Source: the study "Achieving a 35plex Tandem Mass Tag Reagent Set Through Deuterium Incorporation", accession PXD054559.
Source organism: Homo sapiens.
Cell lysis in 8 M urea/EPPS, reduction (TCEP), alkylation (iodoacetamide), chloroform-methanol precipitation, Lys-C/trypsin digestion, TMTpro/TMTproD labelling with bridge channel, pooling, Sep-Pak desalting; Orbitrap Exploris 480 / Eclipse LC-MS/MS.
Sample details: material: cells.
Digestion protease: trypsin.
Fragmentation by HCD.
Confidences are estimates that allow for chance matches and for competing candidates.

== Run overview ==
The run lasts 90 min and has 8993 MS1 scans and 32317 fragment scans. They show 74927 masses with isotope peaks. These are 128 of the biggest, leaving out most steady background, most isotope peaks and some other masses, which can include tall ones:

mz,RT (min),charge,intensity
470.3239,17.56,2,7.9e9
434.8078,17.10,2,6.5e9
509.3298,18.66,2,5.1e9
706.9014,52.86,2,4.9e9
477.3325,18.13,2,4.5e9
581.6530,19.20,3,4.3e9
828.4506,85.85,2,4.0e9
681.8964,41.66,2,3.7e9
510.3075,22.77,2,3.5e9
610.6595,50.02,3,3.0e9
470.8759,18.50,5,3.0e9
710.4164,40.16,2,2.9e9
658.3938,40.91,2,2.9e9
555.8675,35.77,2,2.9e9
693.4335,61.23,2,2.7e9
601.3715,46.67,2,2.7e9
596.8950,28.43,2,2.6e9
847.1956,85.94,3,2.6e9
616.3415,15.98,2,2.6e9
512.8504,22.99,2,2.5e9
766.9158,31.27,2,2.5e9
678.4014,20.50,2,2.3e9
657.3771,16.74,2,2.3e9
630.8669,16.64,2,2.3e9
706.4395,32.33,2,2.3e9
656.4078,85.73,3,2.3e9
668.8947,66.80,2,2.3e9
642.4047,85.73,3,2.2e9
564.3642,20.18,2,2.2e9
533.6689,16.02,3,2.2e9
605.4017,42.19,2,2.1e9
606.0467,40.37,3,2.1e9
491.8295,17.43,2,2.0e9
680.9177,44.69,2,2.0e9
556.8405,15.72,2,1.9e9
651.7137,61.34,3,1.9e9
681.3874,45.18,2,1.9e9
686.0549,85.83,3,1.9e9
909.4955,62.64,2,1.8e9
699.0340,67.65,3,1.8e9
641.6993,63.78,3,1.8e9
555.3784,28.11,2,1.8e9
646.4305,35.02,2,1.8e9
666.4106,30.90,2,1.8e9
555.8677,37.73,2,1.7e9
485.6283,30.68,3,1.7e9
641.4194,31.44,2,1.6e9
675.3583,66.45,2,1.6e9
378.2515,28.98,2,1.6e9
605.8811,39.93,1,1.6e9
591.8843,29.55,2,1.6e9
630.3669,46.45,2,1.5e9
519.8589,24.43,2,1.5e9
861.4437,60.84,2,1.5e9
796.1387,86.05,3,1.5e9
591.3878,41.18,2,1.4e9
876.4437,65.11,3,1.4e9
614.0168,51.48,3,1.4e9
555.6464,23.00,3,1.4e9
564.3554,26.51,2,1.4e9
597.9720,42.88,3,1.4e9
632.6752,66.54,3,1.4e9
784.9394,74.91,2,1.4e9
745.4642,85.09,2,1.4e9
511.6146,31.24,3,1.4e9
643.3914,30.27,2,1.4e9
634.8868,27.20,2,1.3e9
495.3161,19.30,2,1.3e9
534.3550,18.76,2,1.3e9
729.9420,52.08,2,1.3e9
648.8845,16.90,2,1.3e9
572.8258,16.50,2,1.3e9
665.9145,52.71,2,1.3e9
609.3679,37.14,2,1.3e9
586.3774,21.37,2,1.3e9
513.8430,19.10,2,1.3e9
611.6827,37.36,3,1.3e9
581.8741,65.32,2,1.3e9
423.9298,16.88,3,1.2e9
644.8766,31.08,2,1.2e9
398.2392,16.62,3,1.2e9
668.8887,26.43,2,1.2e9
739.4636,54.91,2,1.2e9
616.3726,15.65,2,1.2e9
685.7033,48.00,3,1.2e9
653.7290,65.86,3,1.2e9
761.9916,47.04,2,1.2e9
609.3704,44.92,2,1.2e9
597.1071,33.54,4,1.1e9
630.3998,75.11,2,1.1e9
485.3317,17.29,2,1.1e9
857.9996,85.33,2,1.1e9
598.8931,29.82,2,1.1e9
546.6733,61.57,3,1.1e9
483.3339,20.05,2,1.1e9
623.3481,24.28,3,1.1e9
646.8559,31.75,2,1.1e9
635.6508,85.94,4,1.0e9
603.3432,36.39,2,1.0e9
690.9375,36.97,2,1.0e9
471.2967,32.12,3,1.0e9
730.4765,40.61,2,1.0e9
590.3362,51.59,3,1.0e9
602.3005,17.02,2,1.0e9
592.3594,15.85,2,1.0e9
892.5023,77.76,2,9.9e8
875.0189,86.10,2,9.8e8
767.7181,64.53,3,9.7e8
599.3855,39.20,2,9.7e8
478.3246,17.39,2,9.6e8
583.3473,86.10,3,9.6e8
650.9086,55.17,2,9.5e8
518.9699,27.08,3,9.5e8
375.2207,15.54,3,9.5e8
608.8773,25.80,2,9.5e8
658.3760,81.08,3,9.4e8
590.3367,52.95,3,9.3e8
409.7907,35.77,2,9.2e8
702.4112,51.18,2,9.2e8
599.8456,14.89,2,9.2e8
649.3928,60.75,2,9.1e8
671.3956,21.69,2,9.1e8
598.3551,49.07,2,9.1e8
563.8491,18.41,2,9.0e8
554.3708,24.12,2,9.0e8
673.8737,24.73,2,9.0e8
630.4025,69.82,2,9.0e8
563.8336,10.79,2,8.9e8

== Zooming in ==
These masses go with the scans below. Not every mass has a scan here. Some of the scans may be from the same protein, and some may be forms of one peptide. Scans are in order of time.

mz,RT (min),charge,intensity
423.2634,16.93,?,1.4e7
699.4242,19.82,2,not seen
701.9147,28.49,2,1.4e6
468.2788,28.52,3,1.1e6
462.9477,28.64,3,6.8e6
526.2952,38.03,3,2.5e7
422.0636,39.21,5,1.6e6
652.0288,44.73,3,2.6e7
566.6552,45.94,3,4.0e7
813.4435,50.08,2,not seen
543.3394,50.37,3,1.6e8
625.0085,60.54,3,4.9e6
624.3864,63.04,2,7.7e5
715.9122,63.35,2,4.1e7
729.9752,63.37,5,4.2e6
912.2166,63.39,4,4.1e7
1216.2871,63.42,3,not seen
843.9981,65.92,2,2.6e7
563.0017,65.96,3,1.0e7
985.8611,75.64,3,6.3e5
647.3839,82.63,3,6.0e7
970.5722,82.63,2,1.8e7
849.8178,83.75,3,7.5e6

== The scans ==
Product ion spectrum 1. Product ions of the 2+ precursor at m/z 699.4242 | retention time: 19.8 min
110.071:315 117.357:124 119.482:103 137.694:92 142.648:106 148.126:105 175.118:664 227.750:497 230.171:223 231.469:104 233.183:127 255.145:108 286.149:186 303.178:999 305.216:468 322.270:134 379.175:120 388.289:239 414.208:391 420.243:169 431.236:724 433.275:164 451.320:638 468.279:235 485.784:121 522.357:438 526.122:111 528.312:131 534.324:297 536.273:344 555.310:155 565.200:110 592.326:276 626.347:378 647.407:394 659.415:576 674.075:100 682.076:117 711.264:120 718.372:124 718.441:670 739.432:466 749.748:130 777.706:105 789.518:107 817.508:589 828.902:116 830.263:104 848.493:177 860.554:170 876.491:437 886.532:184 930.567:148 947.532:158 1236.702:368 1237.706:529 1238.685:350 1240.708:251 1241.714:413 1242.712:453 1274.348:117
Peak identities: y1 +K[TMTpro] (451.320), y2 +A (522.357), y3 +H (659.415), y6 +SAL (930.567), b1 +[TMTpro]-Y (468.279), b2 +S (555.310), b3 +A (626.347), b4 +L (739.432), b5 +H (876.491), b6 +A (947.532), a5 (848.493), imm(H) (110.071), whole tag (305.216)
Plausible peptides:
#1 [TMTpro]-YSALHAK[TMTpro] - near certain
From: Phosphoacetylglucosamine mutase (PGM3, O95394)

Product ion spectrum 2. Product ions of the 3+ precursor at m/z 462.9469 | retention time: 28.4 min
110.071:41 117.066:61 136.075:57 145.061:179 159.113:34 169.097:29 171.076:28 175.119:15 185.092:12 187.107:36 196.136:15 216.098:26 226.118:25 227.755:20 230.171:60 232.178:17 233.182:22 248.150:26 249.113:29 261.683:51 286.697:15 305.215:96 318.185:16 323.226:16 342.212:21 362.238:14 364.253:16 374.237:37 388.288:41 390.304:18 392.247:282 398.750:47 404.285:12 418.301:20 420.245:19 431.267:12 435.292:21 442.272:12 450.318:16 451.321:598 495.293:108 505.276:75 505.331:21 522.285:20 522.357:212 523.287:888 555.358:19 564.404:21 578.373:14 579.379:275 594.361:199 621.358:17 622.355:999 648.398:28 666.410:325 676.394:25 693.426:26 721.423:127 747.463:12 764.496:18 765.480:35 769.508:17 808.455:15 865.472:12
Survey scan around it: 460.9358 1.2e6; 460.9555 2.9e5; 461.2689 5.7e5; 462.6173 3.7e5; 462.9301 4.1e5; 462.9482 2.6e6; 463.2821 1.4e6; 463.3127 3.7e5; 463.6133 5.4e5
Peak identities: y1 +K[TMTpro] (451.321), y2 +A (522.357), y2^2+ (261.683), y3 +G (579.379), y4 +S (666.410), y5 +V (765.480), b1 +[TMTpro]-S (392.247), b2 +M (523.287), b3 +V (622.355), b4 +V (721.423), b5 +S (808.455), b6 +G (865.472), y2-NH3 (505.331), y4-H2O (648.398), y5-H2O (747.463), y5-H2O^2+ (374.237), b2-H2O (505.276), a1 (364.253), a2 (495.293), a3 (594.361), a4 (693.426), internal SG-CO (117.066), internal SG (145.061), internal VS-CO (159.113), internal VS-H2O (169.097), internal VS (187.107), internal SGA (216.098), whole tag (305.215)
Plausible peptides:
#1 [TMTpro]-SMVVSGAK[TMTpro] - near certain
From: DNA-directed RNA polymerase II subunit RPB1 (POLR2A, P24928)

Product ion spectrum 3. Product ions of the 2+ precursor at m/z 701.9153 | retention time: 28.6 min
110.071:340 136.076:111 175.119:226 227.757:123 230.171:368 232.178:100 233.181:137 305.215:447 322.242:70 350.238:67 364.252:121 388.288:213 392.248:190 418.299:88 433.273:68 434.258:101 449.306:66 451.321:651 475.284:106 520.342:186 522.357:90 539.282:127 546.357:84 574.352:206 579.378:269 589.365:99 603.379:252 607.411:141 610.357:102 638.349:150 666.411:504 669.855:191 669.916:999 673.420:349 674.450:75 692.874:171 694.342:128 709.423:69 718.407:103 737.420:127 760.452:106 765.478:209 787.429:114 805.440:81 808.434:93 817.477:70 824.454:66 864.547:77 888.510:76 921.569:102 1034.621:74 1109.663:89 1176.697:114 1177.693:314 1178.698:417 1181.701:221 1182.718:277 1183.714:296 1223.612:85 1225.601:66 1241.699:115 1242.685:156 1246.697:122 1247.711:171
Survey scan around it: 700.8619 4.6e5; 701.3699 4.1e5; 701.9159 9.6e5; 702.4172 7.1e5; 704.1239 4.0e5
Compared with scan 2, this peptide measures about 16.00 Da heavier. Shared peaks include scan 2's b1, y1, y2, y3, y4 and y5. Shifted by that mass: scan 2's b2 to 539.282, b3 to 638.349, b4 to 737.420, b5 to 824.454.
Peak identities: y1 +K[TMTpro] (451.321), y2 +A (522.357), y3 +G (579.378), y4 +S (666.411), y5 +V (765.478), y6 +V (864.547), b1 +[TMTpro]-S (392.248), b2 +M[Oxidation] (539.282), b3 +V (638.349), b4 +V (737.420), b5 +S (824.454), b2-CH4SO (475.284), b3-CH4SO (574.352), b4-CH4SO (673.420), b5-CH4SO (760.452), b6-CH4SO (817.477), b7-CH4SO (888.510), a1 (364.252), a3 (610.357), a4 (709.423), prec-CH4SO^2+ (669.916), whole tag (305.215)
Plausible peptides:
#1 [TMTpro]-SM[Oxidation]VVSGAK[TMTpro] - near certain
From: DNA-directed RNA polymerase II subunit RPB1 (POLR2A, P24928)

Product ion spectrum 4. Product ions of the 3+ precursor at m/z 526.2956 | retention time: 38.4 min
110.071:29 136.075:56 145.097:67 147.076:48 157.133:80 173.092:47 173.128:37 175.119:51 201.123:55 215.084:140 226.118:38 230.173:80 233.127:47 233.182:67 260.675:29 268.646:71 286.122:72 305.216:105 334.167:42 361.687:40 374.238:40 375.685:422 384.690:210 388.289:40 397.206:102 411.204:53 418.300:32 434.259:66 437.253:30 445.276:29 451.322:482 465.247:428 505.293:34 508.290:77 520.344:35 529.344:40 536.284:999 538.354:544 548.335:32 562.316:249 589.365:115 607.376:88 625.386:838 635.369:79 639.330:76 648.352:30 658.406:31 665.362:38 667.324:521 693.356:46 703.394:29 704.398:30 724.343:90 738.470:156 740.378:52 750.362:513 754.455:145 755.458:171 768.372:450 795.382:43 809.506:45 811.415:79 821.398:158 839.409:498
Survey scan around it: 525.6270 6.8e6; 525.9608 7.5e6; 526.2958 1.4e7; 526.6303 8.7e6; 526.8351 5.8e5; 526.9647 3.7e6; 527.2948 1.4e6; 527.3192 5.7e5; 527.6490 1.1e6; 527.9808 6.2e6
Peak identities: y1 +K[TMTpro] (451.322), y2 +S (538.354), y3 +S (625.386), y4 +L (738.470), y5 +A (809.506), b1 +[TMTpro]-C[Carbamidomethyl] (465.247), b2 +A (536.284), b3 +M (667.324), b4 +T (768.372), b5 +A (839.409), y2-H2O (520.344), y2-H2O^2+ (260.675), y3-H2O (607.376), b4-H2O (750.362), b5-H2O (821.398), a1 (437.253), a2 (508.290), a3 (639.330), a4 (740.378), a5 (811.415), internal TA-CO (145.097), internal TA (173.092), internal LS-CO (173.128), internal LS (201.123), whole tag (305.216)
Plausible peptides:
#1 [TMTpro]-C[Carbamidomethyl]AMTALSSK[TMTpro] - near certain
From: T-complex protein 1 subunit eta (CCT7, Q99832)

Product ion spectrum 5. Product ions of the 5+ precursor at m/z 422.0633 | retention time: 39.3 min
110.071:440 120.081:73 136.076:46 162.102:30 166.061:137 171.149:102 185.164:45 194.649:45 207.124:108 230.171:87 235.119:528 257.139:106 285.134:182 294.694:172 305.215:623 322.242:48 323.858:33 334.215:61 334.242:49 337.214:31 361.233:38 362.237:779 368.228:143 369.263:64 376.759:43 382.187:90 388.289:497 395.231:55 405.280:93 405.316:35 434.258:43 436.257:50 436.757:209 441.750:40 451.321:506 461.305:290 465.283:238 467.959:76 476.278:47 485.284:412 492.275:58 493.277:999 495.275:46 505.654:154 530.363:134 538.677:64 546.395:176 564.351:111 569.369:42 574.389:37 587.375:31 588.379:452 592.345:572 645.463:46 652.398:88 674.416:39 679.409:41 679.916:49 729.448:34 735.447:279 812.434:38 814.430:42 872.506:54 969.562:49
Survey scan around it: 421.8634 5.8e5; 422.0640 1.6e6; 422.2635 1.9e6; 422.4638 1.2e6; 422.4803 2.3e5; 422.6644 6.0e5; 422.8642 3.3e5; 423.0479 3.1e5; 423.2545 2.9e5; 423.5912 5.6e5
Peak identities: y1 +K[TMTpro] (451.321), y2 +H (588.379), y2^2+ (294.694), y3 +F (735.447), y3^2+ (368.228), y4 +H (872.506), y4^2+ (436.757), y5 +P (969.562), y5^2+ (485.284), y5^3+ (323.858), y6^3+ +K[TMTpro] (467.959), y7^3+ +L (505.654), y8^3+ +V (538.677), b1 +[TMTpro]-G (362.237), b2 +M (493.277), b3 +V (592.345), b5^2+ +LK[TMTpro] (569.369), a1 (334.242), a2 (465.283), a3 (564.351), internal PH-CO (207.124), internal PH (235.119), internal HF-CO (257.139), internal HF (285.134), internal PHF (382.187), internal K[TMTpro]P (530.363), internal LK[TMTpro] (546.395), internal VLK[TMTpro] (645.463), imm(H) (110.071), imm(F) (120.081), whole tag (305.215)
Plausible peptides:
#1 [TMTpro]-GMVLK[TMTpro]PHFHK[TMTpro] - near certain
From: Large ribosomal subunit protein eL13 (RPL13, P26373)

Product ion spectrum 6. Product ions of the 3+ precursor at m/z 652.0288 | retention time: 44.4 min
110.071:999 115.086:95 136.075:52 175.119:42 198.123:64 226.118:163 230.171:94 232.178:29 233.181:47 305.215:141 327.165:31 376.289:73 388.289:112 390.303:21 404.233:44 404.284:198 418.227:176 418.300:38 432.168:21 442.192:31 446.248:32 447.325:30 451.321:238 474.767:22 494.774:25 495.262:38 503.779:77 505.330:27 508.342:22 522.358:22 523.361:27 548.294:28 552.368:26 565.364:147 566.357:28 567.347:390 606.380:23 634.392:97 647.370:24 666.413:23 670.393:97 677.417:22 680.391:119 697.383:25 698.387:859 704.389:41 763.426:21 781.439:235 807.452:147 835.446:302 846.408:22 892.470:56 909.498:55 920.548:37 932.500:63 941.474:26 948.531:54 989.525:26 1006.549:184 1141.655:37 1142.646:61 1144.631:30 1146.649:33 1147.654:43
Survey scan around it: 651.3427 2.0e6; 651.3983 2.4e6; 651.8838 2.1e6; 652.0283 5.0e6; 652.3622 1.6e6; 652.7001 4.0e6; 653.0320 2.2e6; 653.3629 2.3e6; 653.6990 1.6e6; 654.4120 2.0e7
Peak identities: y1 +K[TMTpro] (451.321), y2 +N (565.364), y3 +D (680.391), y4 +T (781.439), y5 +Q (909.498), y6 +P (1006.549), y6^2+ (503.779), b1 +[TMTpro]-V (404.284), b2 +Y (567.347), b3 +M (698.387), b4 +H (835.446), b4^2+ (418.227), b5 +L (948.531), b5^2+ (474.767), y4-H2O (763.426), y5-NH3 (892.470), y5-H2O^2+ (446.248), y6-NH3 (989.525), y6-H2O^2+ (494.774), y6-NH3^2+ (495.262), a1 (376.289), a3 (670.393), a4 (807.452), internal PQ-CO (198.123), internal PQ (226.118), internal PQT (327.165), internal YMH (432.168), internal PQTD (442.192), imm(H) (110.071), imm(Y) (136.075), whole tag (305.215)
Plausible peptides:
#1 [TMTpro]-VYMHLPQTDNK[TMTpro] - near certain
From: DNA-directed RNA polymerase II subunit RPB1 (POLR2A, P24928)

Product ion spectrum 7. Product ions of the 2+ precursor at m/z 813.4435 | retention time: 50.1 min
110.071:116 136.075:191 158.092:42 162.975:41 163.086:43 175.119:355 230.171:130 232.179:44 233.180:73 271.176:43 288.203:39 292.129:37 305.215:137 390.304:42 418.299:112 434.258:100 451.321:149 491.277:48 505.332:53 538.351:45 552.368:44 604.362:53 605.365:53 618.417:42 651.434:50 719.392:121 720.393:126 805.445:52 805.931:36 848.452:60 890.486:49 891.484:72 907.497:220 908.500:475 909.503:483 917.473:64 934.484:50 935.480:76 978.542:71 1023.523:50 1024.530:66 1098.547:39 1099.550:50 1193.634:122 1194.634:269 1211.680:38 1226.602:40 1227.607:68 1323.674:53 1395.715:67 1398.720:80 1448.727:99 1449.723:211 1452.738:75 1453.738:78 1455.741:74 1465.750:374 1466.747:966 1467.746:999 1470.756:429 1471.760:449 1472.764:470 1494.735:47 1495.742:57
Peak identities: y1 +R (175.119), y2 +L (288.203), y7 (907.497), b1 +[TMTpro]-E (434.258), b2 +G (491.277), b3 +I (604.362), b4 +D (719.392), b6 +QS (934.484), y1-NH3 (158.092), y2-NH3 (271.176), y7-NH3 (890.486), imm(Y) (136.075), whole tag (305.215)
Plausible peptides:
#1 [TMTpro]-EGIDQSYQLLR - very likely
From: F-box only protein 21 (FBXO21, O94952)

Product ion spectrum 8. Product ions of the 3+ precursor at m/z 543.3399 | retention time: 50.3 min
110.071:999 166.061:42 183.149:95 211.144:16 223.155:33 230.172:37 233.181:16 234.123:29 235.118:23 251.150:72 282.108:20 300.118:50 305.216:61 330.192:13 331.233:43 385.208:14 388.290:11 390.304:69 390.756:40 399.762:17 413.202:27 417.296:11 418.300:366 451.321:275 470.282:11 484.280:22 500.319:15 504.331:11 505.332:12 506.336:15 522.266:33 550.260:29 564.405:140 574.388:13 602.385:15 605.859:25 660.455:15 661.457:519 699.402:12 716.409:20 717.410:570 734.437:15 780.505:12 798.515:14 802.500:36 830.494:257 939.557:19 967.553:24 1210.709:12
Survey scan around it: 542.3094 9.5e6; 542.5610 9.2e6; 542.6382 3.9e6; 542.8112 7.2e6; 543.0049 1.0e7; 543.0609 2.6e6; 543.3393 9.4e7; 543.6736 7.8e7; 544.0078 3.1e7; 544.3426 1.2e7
Peak identities: y1 +K[TMTpro] (451.321), y2 +I (564.405), y3 +P (661.457), y3^2+ (331.233), y4 +H (798.515), y4^2+ (399.762), y8 (1210.709), y8^2+ (605.859), b1 +[TMTpro]-L (418.300), b3 +PS (602.385), b4 +D (717.410), b5 +L (830.494), b6 +H (967.553), b6^2+ (484.280), y4-H2O (780.505), b4-H2O (699.402), a1 (390.304), a3 (574.388), a5 (802.500), a6 (939.557), internal PI-CO (183.149), internal PI (211.144), internal LH-CO (223.155), internal HP (235.118), internal LH (251.150), internal PSD-H2O (282.108), internal PSD (300.118), internal PSDL (413.202), internal PSDLH (550.260), imm(H) (110.071), whole tag (305.216)
Plausible peptides:
#1 [TMTpro]-LPSDLHPIK[TMTpro] - near certain
From: DNA-directed RNA polymerase II subunit RPB1 (POLR2A, P24928)

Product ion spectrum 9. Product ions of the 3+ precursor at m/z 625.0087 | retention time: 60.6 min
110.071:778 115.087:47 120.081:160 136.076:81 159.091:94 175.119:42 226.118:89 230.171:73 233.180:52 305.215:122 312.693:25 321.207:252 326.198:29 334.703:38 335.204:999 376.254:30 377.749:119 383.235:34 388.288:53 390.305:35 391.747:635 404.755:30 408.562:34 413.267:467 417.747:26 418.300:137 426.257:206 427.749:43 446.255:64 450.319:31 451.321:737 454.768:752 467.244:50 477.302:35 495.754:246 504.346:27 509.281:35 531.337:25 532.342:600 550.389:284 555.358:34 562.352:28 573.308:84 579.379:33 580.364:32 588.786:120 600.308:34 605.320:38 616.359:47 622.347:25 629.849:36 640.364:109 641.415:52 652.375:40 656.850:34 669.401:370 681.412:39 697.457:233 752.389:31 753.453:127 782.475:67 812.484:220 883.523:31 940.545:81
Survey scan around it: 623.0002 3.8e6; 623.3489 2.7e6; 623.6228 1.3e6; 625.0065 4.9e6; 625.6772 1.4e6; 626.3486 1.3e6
Peak identities: y1 +K[TMTpro] (451.321), y2 +V (550.389), y3 +F (697.457), y4 +D (812.484), y5 +A (883.523), y6 +G (940.545), b1 +[TMTpro]-L (418.300), b2 +N (532.342), b3 +H (669.401), b3^2+ (335.204), b4^2+ +L (391.747), b5^2+ +C[Trioxidation] (467.244), b6^2+ +G (495.754), b8^2+ +AD (588.786), b3-NH3 (652.375), b3-H2O^2+ (326.198), b4-NH3^2+ (383.235), a1 (390.305), a2 (504.346), imm(H) (110.071), imm(F) (120.081), whole tag (305.215)
Plausible peptides:
#1 [TMTpro]-LNHLC[Trioxidation]GADFVK[TMTpro] - very likely
From: Phosphoacetylglucosamine mutase (PGM3, O95394)

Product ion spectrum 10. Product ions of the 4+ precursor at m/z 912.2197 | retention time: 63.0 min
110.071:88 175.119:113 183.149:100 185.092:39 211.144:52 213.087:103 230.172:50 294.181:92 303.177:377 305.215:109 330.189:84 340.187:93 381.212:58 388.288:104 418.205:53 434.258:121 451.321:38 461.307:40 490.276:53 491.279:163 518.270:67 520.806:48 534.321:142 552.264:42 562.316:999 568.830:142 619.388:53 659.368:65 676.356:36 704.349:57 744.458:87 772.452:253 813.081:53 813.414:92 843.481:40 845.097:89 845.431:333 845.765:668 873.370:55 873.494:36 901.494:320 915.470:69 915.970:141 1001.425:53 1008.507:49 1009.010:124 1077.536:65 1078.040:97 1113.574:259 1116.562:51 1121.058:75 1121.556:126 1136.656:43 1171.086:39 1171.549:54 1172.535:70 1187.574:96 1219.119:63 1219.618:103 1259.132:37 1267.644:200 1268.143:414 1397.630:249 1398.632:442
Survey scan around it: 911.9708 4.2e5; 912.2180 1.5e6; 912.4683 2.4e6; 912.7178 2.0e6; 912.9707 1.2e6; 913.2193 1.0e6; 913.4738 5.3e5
Peak identities: y1 +R (175.119), y3 +GA (303.177), y4 +D (418.205), y7 +YYE (873.370), y8 +Q (1001.425), y12 (1397.630), y13^2+ +K[TMTpro] (915.470), y14^2+ +W (1008.507), y19^3+ (845.097), b1 +[TMTpro]-E (434.258), b2 +G (491.279), b3 +A (562.316), b4 +P (659.368), b5 +I (772.452), b6 +E (901.494), b8 +PD (1113.574), a3 (534.321), a5 (744.458), a6 (873.494), internal PI-CO (183.149), internal PD-CO (185.092), internal PI (211.144), internal PD (213.087), internal PPV (294.181), internal PIE (340.187), internal PPVS (381.212), internal PPVSH (518.270), internal PIEPD (552.264), internal WK[TMTpro] (619.388), internal PPVSHW (704.349), internal SHWK[TMTpro] (843.481), imm(H) (110.071), whole tag (305.215), y13^2+ M+1 (915.970)
Plausible peptides:
#1 [TMTpro]-EGAPIEPDPPVSHWK[TMTpro]PEAVQYYEDGAR - near certain
From: Serine/threonine-protein phosphatase PGAM5, mitochondrial (PGAM5, Q96HS1)

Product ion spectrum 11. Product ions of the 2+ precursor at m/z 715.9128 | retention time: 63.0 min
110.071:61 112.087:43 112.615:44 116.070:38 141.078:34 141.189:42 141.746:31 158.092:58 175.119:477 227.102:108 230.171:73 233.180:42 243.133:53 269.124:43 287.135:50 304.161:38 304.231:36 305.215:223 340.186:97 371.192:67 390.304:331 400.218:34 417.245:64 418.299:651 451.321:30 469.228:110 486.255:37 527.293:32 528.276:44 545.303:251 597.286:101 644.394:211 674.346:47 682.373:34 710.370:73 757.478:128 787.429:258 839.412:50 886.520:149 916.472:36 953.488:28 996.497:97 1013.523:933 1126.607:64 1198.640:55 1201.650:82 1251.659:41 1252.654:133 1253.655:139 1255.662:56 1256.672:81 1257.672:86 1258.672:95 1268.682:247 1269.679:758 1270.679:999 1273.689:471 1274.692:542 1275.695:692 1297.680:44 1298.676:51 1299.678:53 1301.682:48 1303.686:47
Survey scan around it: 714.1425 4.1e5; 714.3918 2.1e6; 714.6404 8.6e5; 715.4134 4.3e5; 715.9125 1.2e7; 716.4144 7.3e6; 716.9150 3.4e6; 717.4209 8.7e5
Peak identities: y1 +R (175.119), y2 +E (304.161), y3 +L (417.245), y4 +Q (545.303), y5 +E (674.346), y6 +L (787.429), y7 +E (916.472), y8 +P (1013.523), b1 +[TMTpro]-L (418.299), b3 +PE (644.394), b4 +L (757.478), b5 +E (886.520), y1-NH3 (158.092), y2-NH3 (287.135), y3-NH3 (400.218), y4-H2O (527.293), y4-NH3 (528.276), y8-NH3 (996.497), a1 (390.304), internal PEL (340.186), internal LEQ (371.192), internal PELE (469.228), internal PELEQ (597.286), internal PELEQL (710.370), imm(R-NH3) (112.087), whole tag (305.215)
Plausible peptides:
#1 [TMTpro]-LPELEQLER - near certain
From: U3 small nucleolar RNA-associated protein 6 homolog (UTP6, Q9NYH9)

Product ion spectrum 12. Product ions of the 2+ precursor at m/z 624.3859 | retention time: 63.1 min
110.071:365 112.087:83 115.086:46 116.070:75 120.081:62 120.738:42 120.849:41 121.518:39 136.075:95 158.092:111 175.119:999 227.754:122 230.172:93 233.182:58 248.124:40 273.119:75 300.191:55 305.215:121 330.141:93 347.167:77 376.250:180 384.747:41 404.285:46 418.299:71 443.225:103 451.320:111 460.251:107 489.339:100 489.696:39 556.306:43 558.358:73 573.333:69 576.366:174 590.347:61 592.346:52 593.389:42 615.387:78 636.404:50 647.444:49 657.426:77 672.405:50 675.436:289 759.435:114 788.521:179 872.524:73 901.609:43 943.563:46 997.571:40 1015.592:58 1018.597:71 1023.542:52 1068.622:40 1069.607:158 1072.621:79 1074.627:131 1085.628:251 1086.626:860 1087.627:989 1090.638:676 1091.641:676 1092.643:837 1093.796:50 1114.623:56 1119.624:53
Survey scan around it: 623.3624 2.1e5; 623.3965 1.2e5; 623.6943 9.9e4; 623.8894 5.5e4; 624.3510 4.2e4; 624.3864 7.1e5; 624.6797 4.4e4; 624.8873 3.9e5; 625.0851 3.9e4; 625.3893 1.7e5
Peak identities: y1 +R (175.119), y3 +GD (347.167), y4 +L (460.251), y5 +I (573.333), y6 +V (672.405), y7 +S (759.435), y8 +I (872.524), b1 +[TMTpro]-A (376.250), b2 +I (489.339), b3 +S (576.366), b4 +V (675.436), b5 +I (788.521), b6 +L (901.609), y1-NH3 (158.092), y2-NH3 (273.119), y3-NH3 (330.141), y4-NH3 (443.225), y5-NH3 (556.306), b3-H2O (558.358), b4-H2O (657.426), a4 (647.444), prec-H2O^2+ (615.387), internal ISV (300.191), imm(R-NH3) (112.087), whole tag (305.215)
Plausible peptides:
#1 [TMTpro]-AISVILGDR - near certain
From: HMG box-containing protein 1 (HBP1, O60381)

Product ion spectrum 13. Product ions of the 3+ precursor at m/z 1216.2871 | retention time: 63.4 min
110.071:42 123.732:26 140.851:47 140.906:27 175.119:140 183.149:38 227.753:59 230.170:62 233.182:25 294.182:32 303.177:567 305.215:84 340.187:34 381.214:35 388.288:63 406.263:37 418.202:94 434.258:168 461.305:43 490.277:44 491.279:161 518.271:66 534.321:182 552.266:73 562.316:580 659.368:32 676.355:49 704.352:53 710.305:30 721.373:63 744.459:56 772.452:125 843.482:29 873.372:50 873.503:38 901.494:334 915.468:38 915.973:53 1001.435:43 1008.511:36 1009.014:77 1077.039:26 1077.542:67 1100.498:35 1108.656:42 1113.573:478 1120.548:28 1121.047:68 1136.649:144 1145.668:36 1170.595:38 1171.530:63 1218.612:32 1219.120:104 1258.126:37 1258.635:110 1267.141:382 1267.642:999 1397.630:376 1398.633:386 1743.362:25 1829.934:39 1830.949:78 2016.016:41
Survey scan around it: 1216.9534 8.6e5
Peak identities: y1 +R (175.119), y3 +GA (303.177), y4 +D (418.202), y6 +YE (710.305), y7 +Y (873.372), y8 +Q (1001.435), y9 +V (1100.498), y10 +A (1171.530), y12 +PE (1397.630), y13 +K[TMTpro] (1829.934), y13^2+ (915.468), y14 +W (2016.016), y14^2+ (1008.511), y15^2+ +H (1077.039), y16^2+ +S (1120.548), y18^2+ +PV (1218.612), y19^2+ +P (1267.141), b1 +[TMTpro]-E (434.258), b2 +G (491.279), b3 +A (562.316), b4 +P (659.368), b5 +I (772.452), b6 +E (901.494), b8 +PD (1113.573), y19-H2O^2+ (1258.126), y19-NH3^2+ (1258.635), a1 (406.263), a3 (534.321), a5 (744.459), a6 (873.503), internal PPV (294.182), internal PIE (340.187), internal PPVS (381.214), internal PPVSH (518.271), internal PIEPD (552.266), internal PPVSHW (704.352), internal SHWK[TMTpro] (843.482), imm(H) (110.071), whole tag (305.215), y13^2+ M+1 (915.973), y14^2+ M+1 (1009.014), y15^2+ M+1 (1077.542), y16^2+ M+1 (1121.047), y18^2+ M+1 (1219.120), y19^2+ M+1 (1267.642), y12 M+1 (1398.633), y13 M+1 (1830.949)
Plausible peptides:
#1 [TMTpro]-EGAPIEPDPPVSHWK[TMTpro]PEAVQYYEDGAR as its M+1 isotope - near certain
From: Serine/threonine-protein phosphatase PGAM5, mitochondrial (PGAM5, Q96HS1)

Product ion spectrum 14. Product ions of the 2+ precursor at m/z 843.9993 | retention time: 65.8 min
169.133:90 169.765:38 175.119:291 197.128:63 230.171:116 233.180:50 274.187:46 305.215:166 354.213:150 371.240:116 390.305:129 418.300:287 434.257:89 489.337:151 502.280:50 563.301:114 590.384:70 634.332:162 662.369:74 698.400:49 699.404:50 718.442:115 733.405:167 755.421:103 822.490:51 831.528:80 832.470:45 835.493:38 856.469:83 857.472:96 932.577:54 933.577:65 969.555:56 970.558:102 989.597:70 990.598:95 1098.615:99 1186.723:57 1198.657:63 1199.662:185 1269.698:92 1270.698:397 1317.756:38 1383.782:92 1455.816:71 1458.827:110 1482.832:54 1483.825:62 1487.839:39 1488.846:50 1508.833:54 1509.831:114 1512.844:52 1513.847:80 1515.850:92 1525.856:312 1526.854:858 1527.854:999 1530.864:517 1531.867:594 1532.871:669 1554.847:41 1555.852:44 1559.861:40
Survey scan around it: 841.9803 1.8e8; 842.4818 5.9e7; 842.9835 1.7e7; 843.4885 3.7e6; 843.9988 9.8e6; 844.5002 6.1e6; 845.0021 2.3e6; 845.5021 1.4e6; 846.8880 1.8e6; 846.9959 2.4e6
Peak identities: y1 +R (175.119), y2 +V (274.187), y3 +P (371.240), y4 +M (502.280), y6 +PV (698.400), y7 +G (755.421), y8 +T (856.469), y9 +L (969.555), y11 +TQ (1198.657), y12 +A (1269.698), b1 +[TMTpro]-L (418.300), b2 +A (489.337), b3 +T (590.384), b4 +Q (718.442), b5 +L (831.528), b6 +T (932.577), b7 +G (989.597), y3-NH3 (354.213), a1 (390.305), prec-NH3^2+ (835.493), whole tag (305.215)
Plausible peptides:
#1 [TMTpro]-LATQLTGPVMPVR - near certain
From: Large ribosomal subunit protein eL13 (RPL13, P26373)

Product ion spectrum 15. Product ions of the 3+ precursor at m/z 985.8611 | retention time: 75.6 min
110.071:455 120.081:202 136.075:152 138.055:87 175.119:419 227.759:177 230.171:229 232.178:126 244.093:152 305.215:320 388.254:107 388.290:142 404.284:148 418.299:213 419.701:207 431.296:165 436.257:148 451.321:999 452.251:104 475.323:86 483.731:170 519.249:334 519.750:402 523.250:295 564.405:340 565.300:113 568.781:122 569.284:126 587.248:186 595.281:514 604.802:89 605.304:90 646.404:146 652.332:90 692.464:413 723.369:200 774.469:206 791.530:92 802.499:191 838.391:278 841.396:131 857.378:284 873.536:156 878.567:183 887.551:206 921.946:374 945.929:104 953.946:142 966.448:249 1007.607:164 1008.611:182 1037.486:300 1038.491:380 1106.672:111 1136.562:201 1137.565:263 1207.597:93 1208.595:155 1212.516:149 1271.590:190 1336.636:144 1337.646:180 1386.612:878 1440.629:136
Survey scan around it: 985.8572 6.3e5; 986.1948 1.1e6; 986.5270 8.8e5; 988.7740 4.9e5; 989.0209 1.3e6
Peak identities: y1 +K[TMTpro] (451.321), y2 +L (564.405), y3 +Q (692.464), y4 +V (791.530), y5 +S (878.567), y6 +E (1007.607), y7 +V (1106.672), b1 +[TMTpro]-M (436.257), b2 +E (565.300), b3 +S (652.332), b4 +A (723.369), b5 +D (838.391), b6 +Q (966.448), b7 +A (1037.486), b8 +V (1136.562), b9 +A (1207.597), b10 +E (1336.636), whole tag (305.215), y6 M+1 (1008.611), b7 M+1 (1038.491), b8 M+1 (1137.565), b10 M+1 (1337.646)
Plausible peptides:
#1 [TMTpro]-MESADQAVAELNGTQVESVQLK[TMTpro] - near certain
From: Negative elongation factor E (NELFE, P18615)

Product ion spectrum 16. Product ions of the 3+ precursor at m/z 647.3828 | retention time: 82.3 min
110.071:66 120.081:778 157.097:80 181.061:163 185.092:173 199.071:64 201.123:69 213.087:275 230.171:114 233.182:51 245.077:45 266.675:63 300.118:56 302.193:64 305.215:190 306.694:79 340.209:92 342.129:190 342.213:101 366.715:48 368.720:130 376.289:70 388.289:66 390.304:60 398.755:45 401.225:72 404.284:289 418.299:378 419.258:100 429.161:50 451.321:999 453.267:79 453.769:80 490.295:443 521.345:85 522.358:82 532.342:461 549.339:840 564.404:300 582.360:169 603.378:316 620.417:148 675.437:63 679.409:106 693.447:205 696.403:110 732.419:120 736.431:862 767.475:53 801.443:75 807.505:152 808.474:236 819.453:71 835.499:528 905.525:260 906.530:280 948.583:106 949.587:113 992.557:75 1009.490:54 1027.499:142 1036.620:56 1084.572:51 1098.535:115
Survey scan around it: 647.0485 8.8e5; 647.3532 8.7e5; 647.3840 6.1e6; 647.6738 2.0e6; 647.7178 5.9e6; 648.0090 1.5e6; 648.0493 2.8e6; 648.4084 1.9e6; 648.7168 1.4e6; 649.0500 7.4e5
Peak identities: y1 +K[TMTpro] (451.321), y2 +L (564.404), y3 +E (693.447), y4 +D (808.474), y5 +P (905.525), y5^2+ (453.267), y6 +S (992.557), b1 +[TMTpro]-V (404.284), b2 +Q (532.342), b3 +F (679.409), b4 +G (736.431), b5 +V (835.499), b6 +L (948.583), y3-H2O (675.437), a1 (376.289), a5 (807.505), internal GV (157.097), internal SP (185.092), internal LS (201.123), internal PD (213.087), internal DE (245.077), internal SPD (300.118), internal PDE (342.129), internal SPDE (429.161), imm(F) (120.081), whole tag (305.215), y5^2+ M+1 (453.769), y5 M+1 (906.530), b6 M+1 (949.587)
Plausible peptides:
#1 [TMTpro]-VQFGVLSPDELK[TMTpro] - near certain
From: DNA-directed RNA polymerase II subunit RPB1 (POLR2A, P24928)

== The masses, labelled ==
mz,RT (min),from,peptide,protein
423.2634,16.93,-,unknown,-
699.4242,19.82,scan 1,[TMTpro]-YSALHAK[TMTpro],PGM3
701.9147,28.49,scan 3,[TMTpro]-SM[Oxidation]VVSGAK[TMTpro],POLR2A
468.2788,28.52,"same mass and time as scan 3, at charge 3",[TMTpro]-SM[Oxidation]VVSGAK[TMTpro],POLR2A
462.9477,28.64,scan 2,[TMTpro]-SMVVSGAK[TMTpro],POLR2A
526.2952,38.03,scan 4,[TMTpro]-C[Carbamidomethyl]AMTALSSK[TMTpro],CCT7
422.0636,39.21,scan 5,[TMTpro]-GMVLK[TMTpro]PHFHK[TMTpro],RPL13
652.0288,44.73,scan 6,[TMTpro]-VYMHLPQTDNK[TMTpro],POLR2A
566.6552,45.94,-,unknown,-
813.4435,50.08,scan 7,[TMTpro]-EGIDQSYQLLR,FBXO21
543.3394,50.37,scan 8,[TMTpro]-LPSDLHPIK[TMTpro],POLR2A
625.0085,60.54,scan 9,[TMTpro]-LNHLC[Trioxidation]GADFVK[TMTpro],PGM3
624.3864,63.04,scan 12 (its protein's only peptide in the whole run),[TMTpro]-AISVILGDR,HBP1 (rests on one peptide)
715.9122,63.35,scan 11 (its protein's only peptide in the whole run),[TMTpro]-LPELEQLER,UTP6 (rests on one peptide)
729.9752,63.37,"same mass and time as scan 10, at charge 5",[TMTpro]-EGAPIEPDPPVSHWK[TMTpro]PEAVQYYEDGAR,PGAM5
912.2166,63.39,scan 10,[TMTpro]-EGAPIEPDPPVSHWK[TMTpro]PEAVQYYEDGAR,PGAM5
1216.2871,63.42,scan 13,[TMTpro]-EGAPIEPDPPVSHWK[TMTpro]PEAVQYYEDGAR as its M+1 isotope,PGAM5
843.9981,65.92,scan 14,[TMTpro]-LATQLTGPVMPVR,RPL13
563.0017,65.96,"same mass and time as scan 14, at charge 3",[TMTpro]-LATQLTGPVMPVR,RPL13
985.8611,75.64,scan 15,[TMTpro]-MESADQAVAELNGTQVESVQLK[TMTpro],NELFE
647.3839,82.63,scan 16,[TMTpro]-VQFGVLSPDELK[TMTpro],POLR2A
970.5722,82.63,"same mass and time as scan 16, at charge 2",[TMTpro]-VQFGVLSPDELK[TMTpro],POLR2A
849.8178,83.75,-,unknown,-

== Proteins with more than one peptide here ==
- Scans 1 and 9: 2 peptides of Phosphoacetylglucosamine mutase (PGM3, O95394). These scans cover residues 9-15 and 245-255 of its 542 residues.
- Scans 2, 3, 6, 8 and 16: 4 peptides of DNA-directed RNA polymerase II subunit RPB1 (POLR2A, P24928). These scans cover residues 21-32, 768-775, 1000-1008 and 1307-1317 of its 1970 residues.
- Scans 5 and 14: 2 peptides of Large ribosomal subunit protein eL13 (RPL13, P26373). These scans cover residues 7-16 and 146-158 of its 211 residues.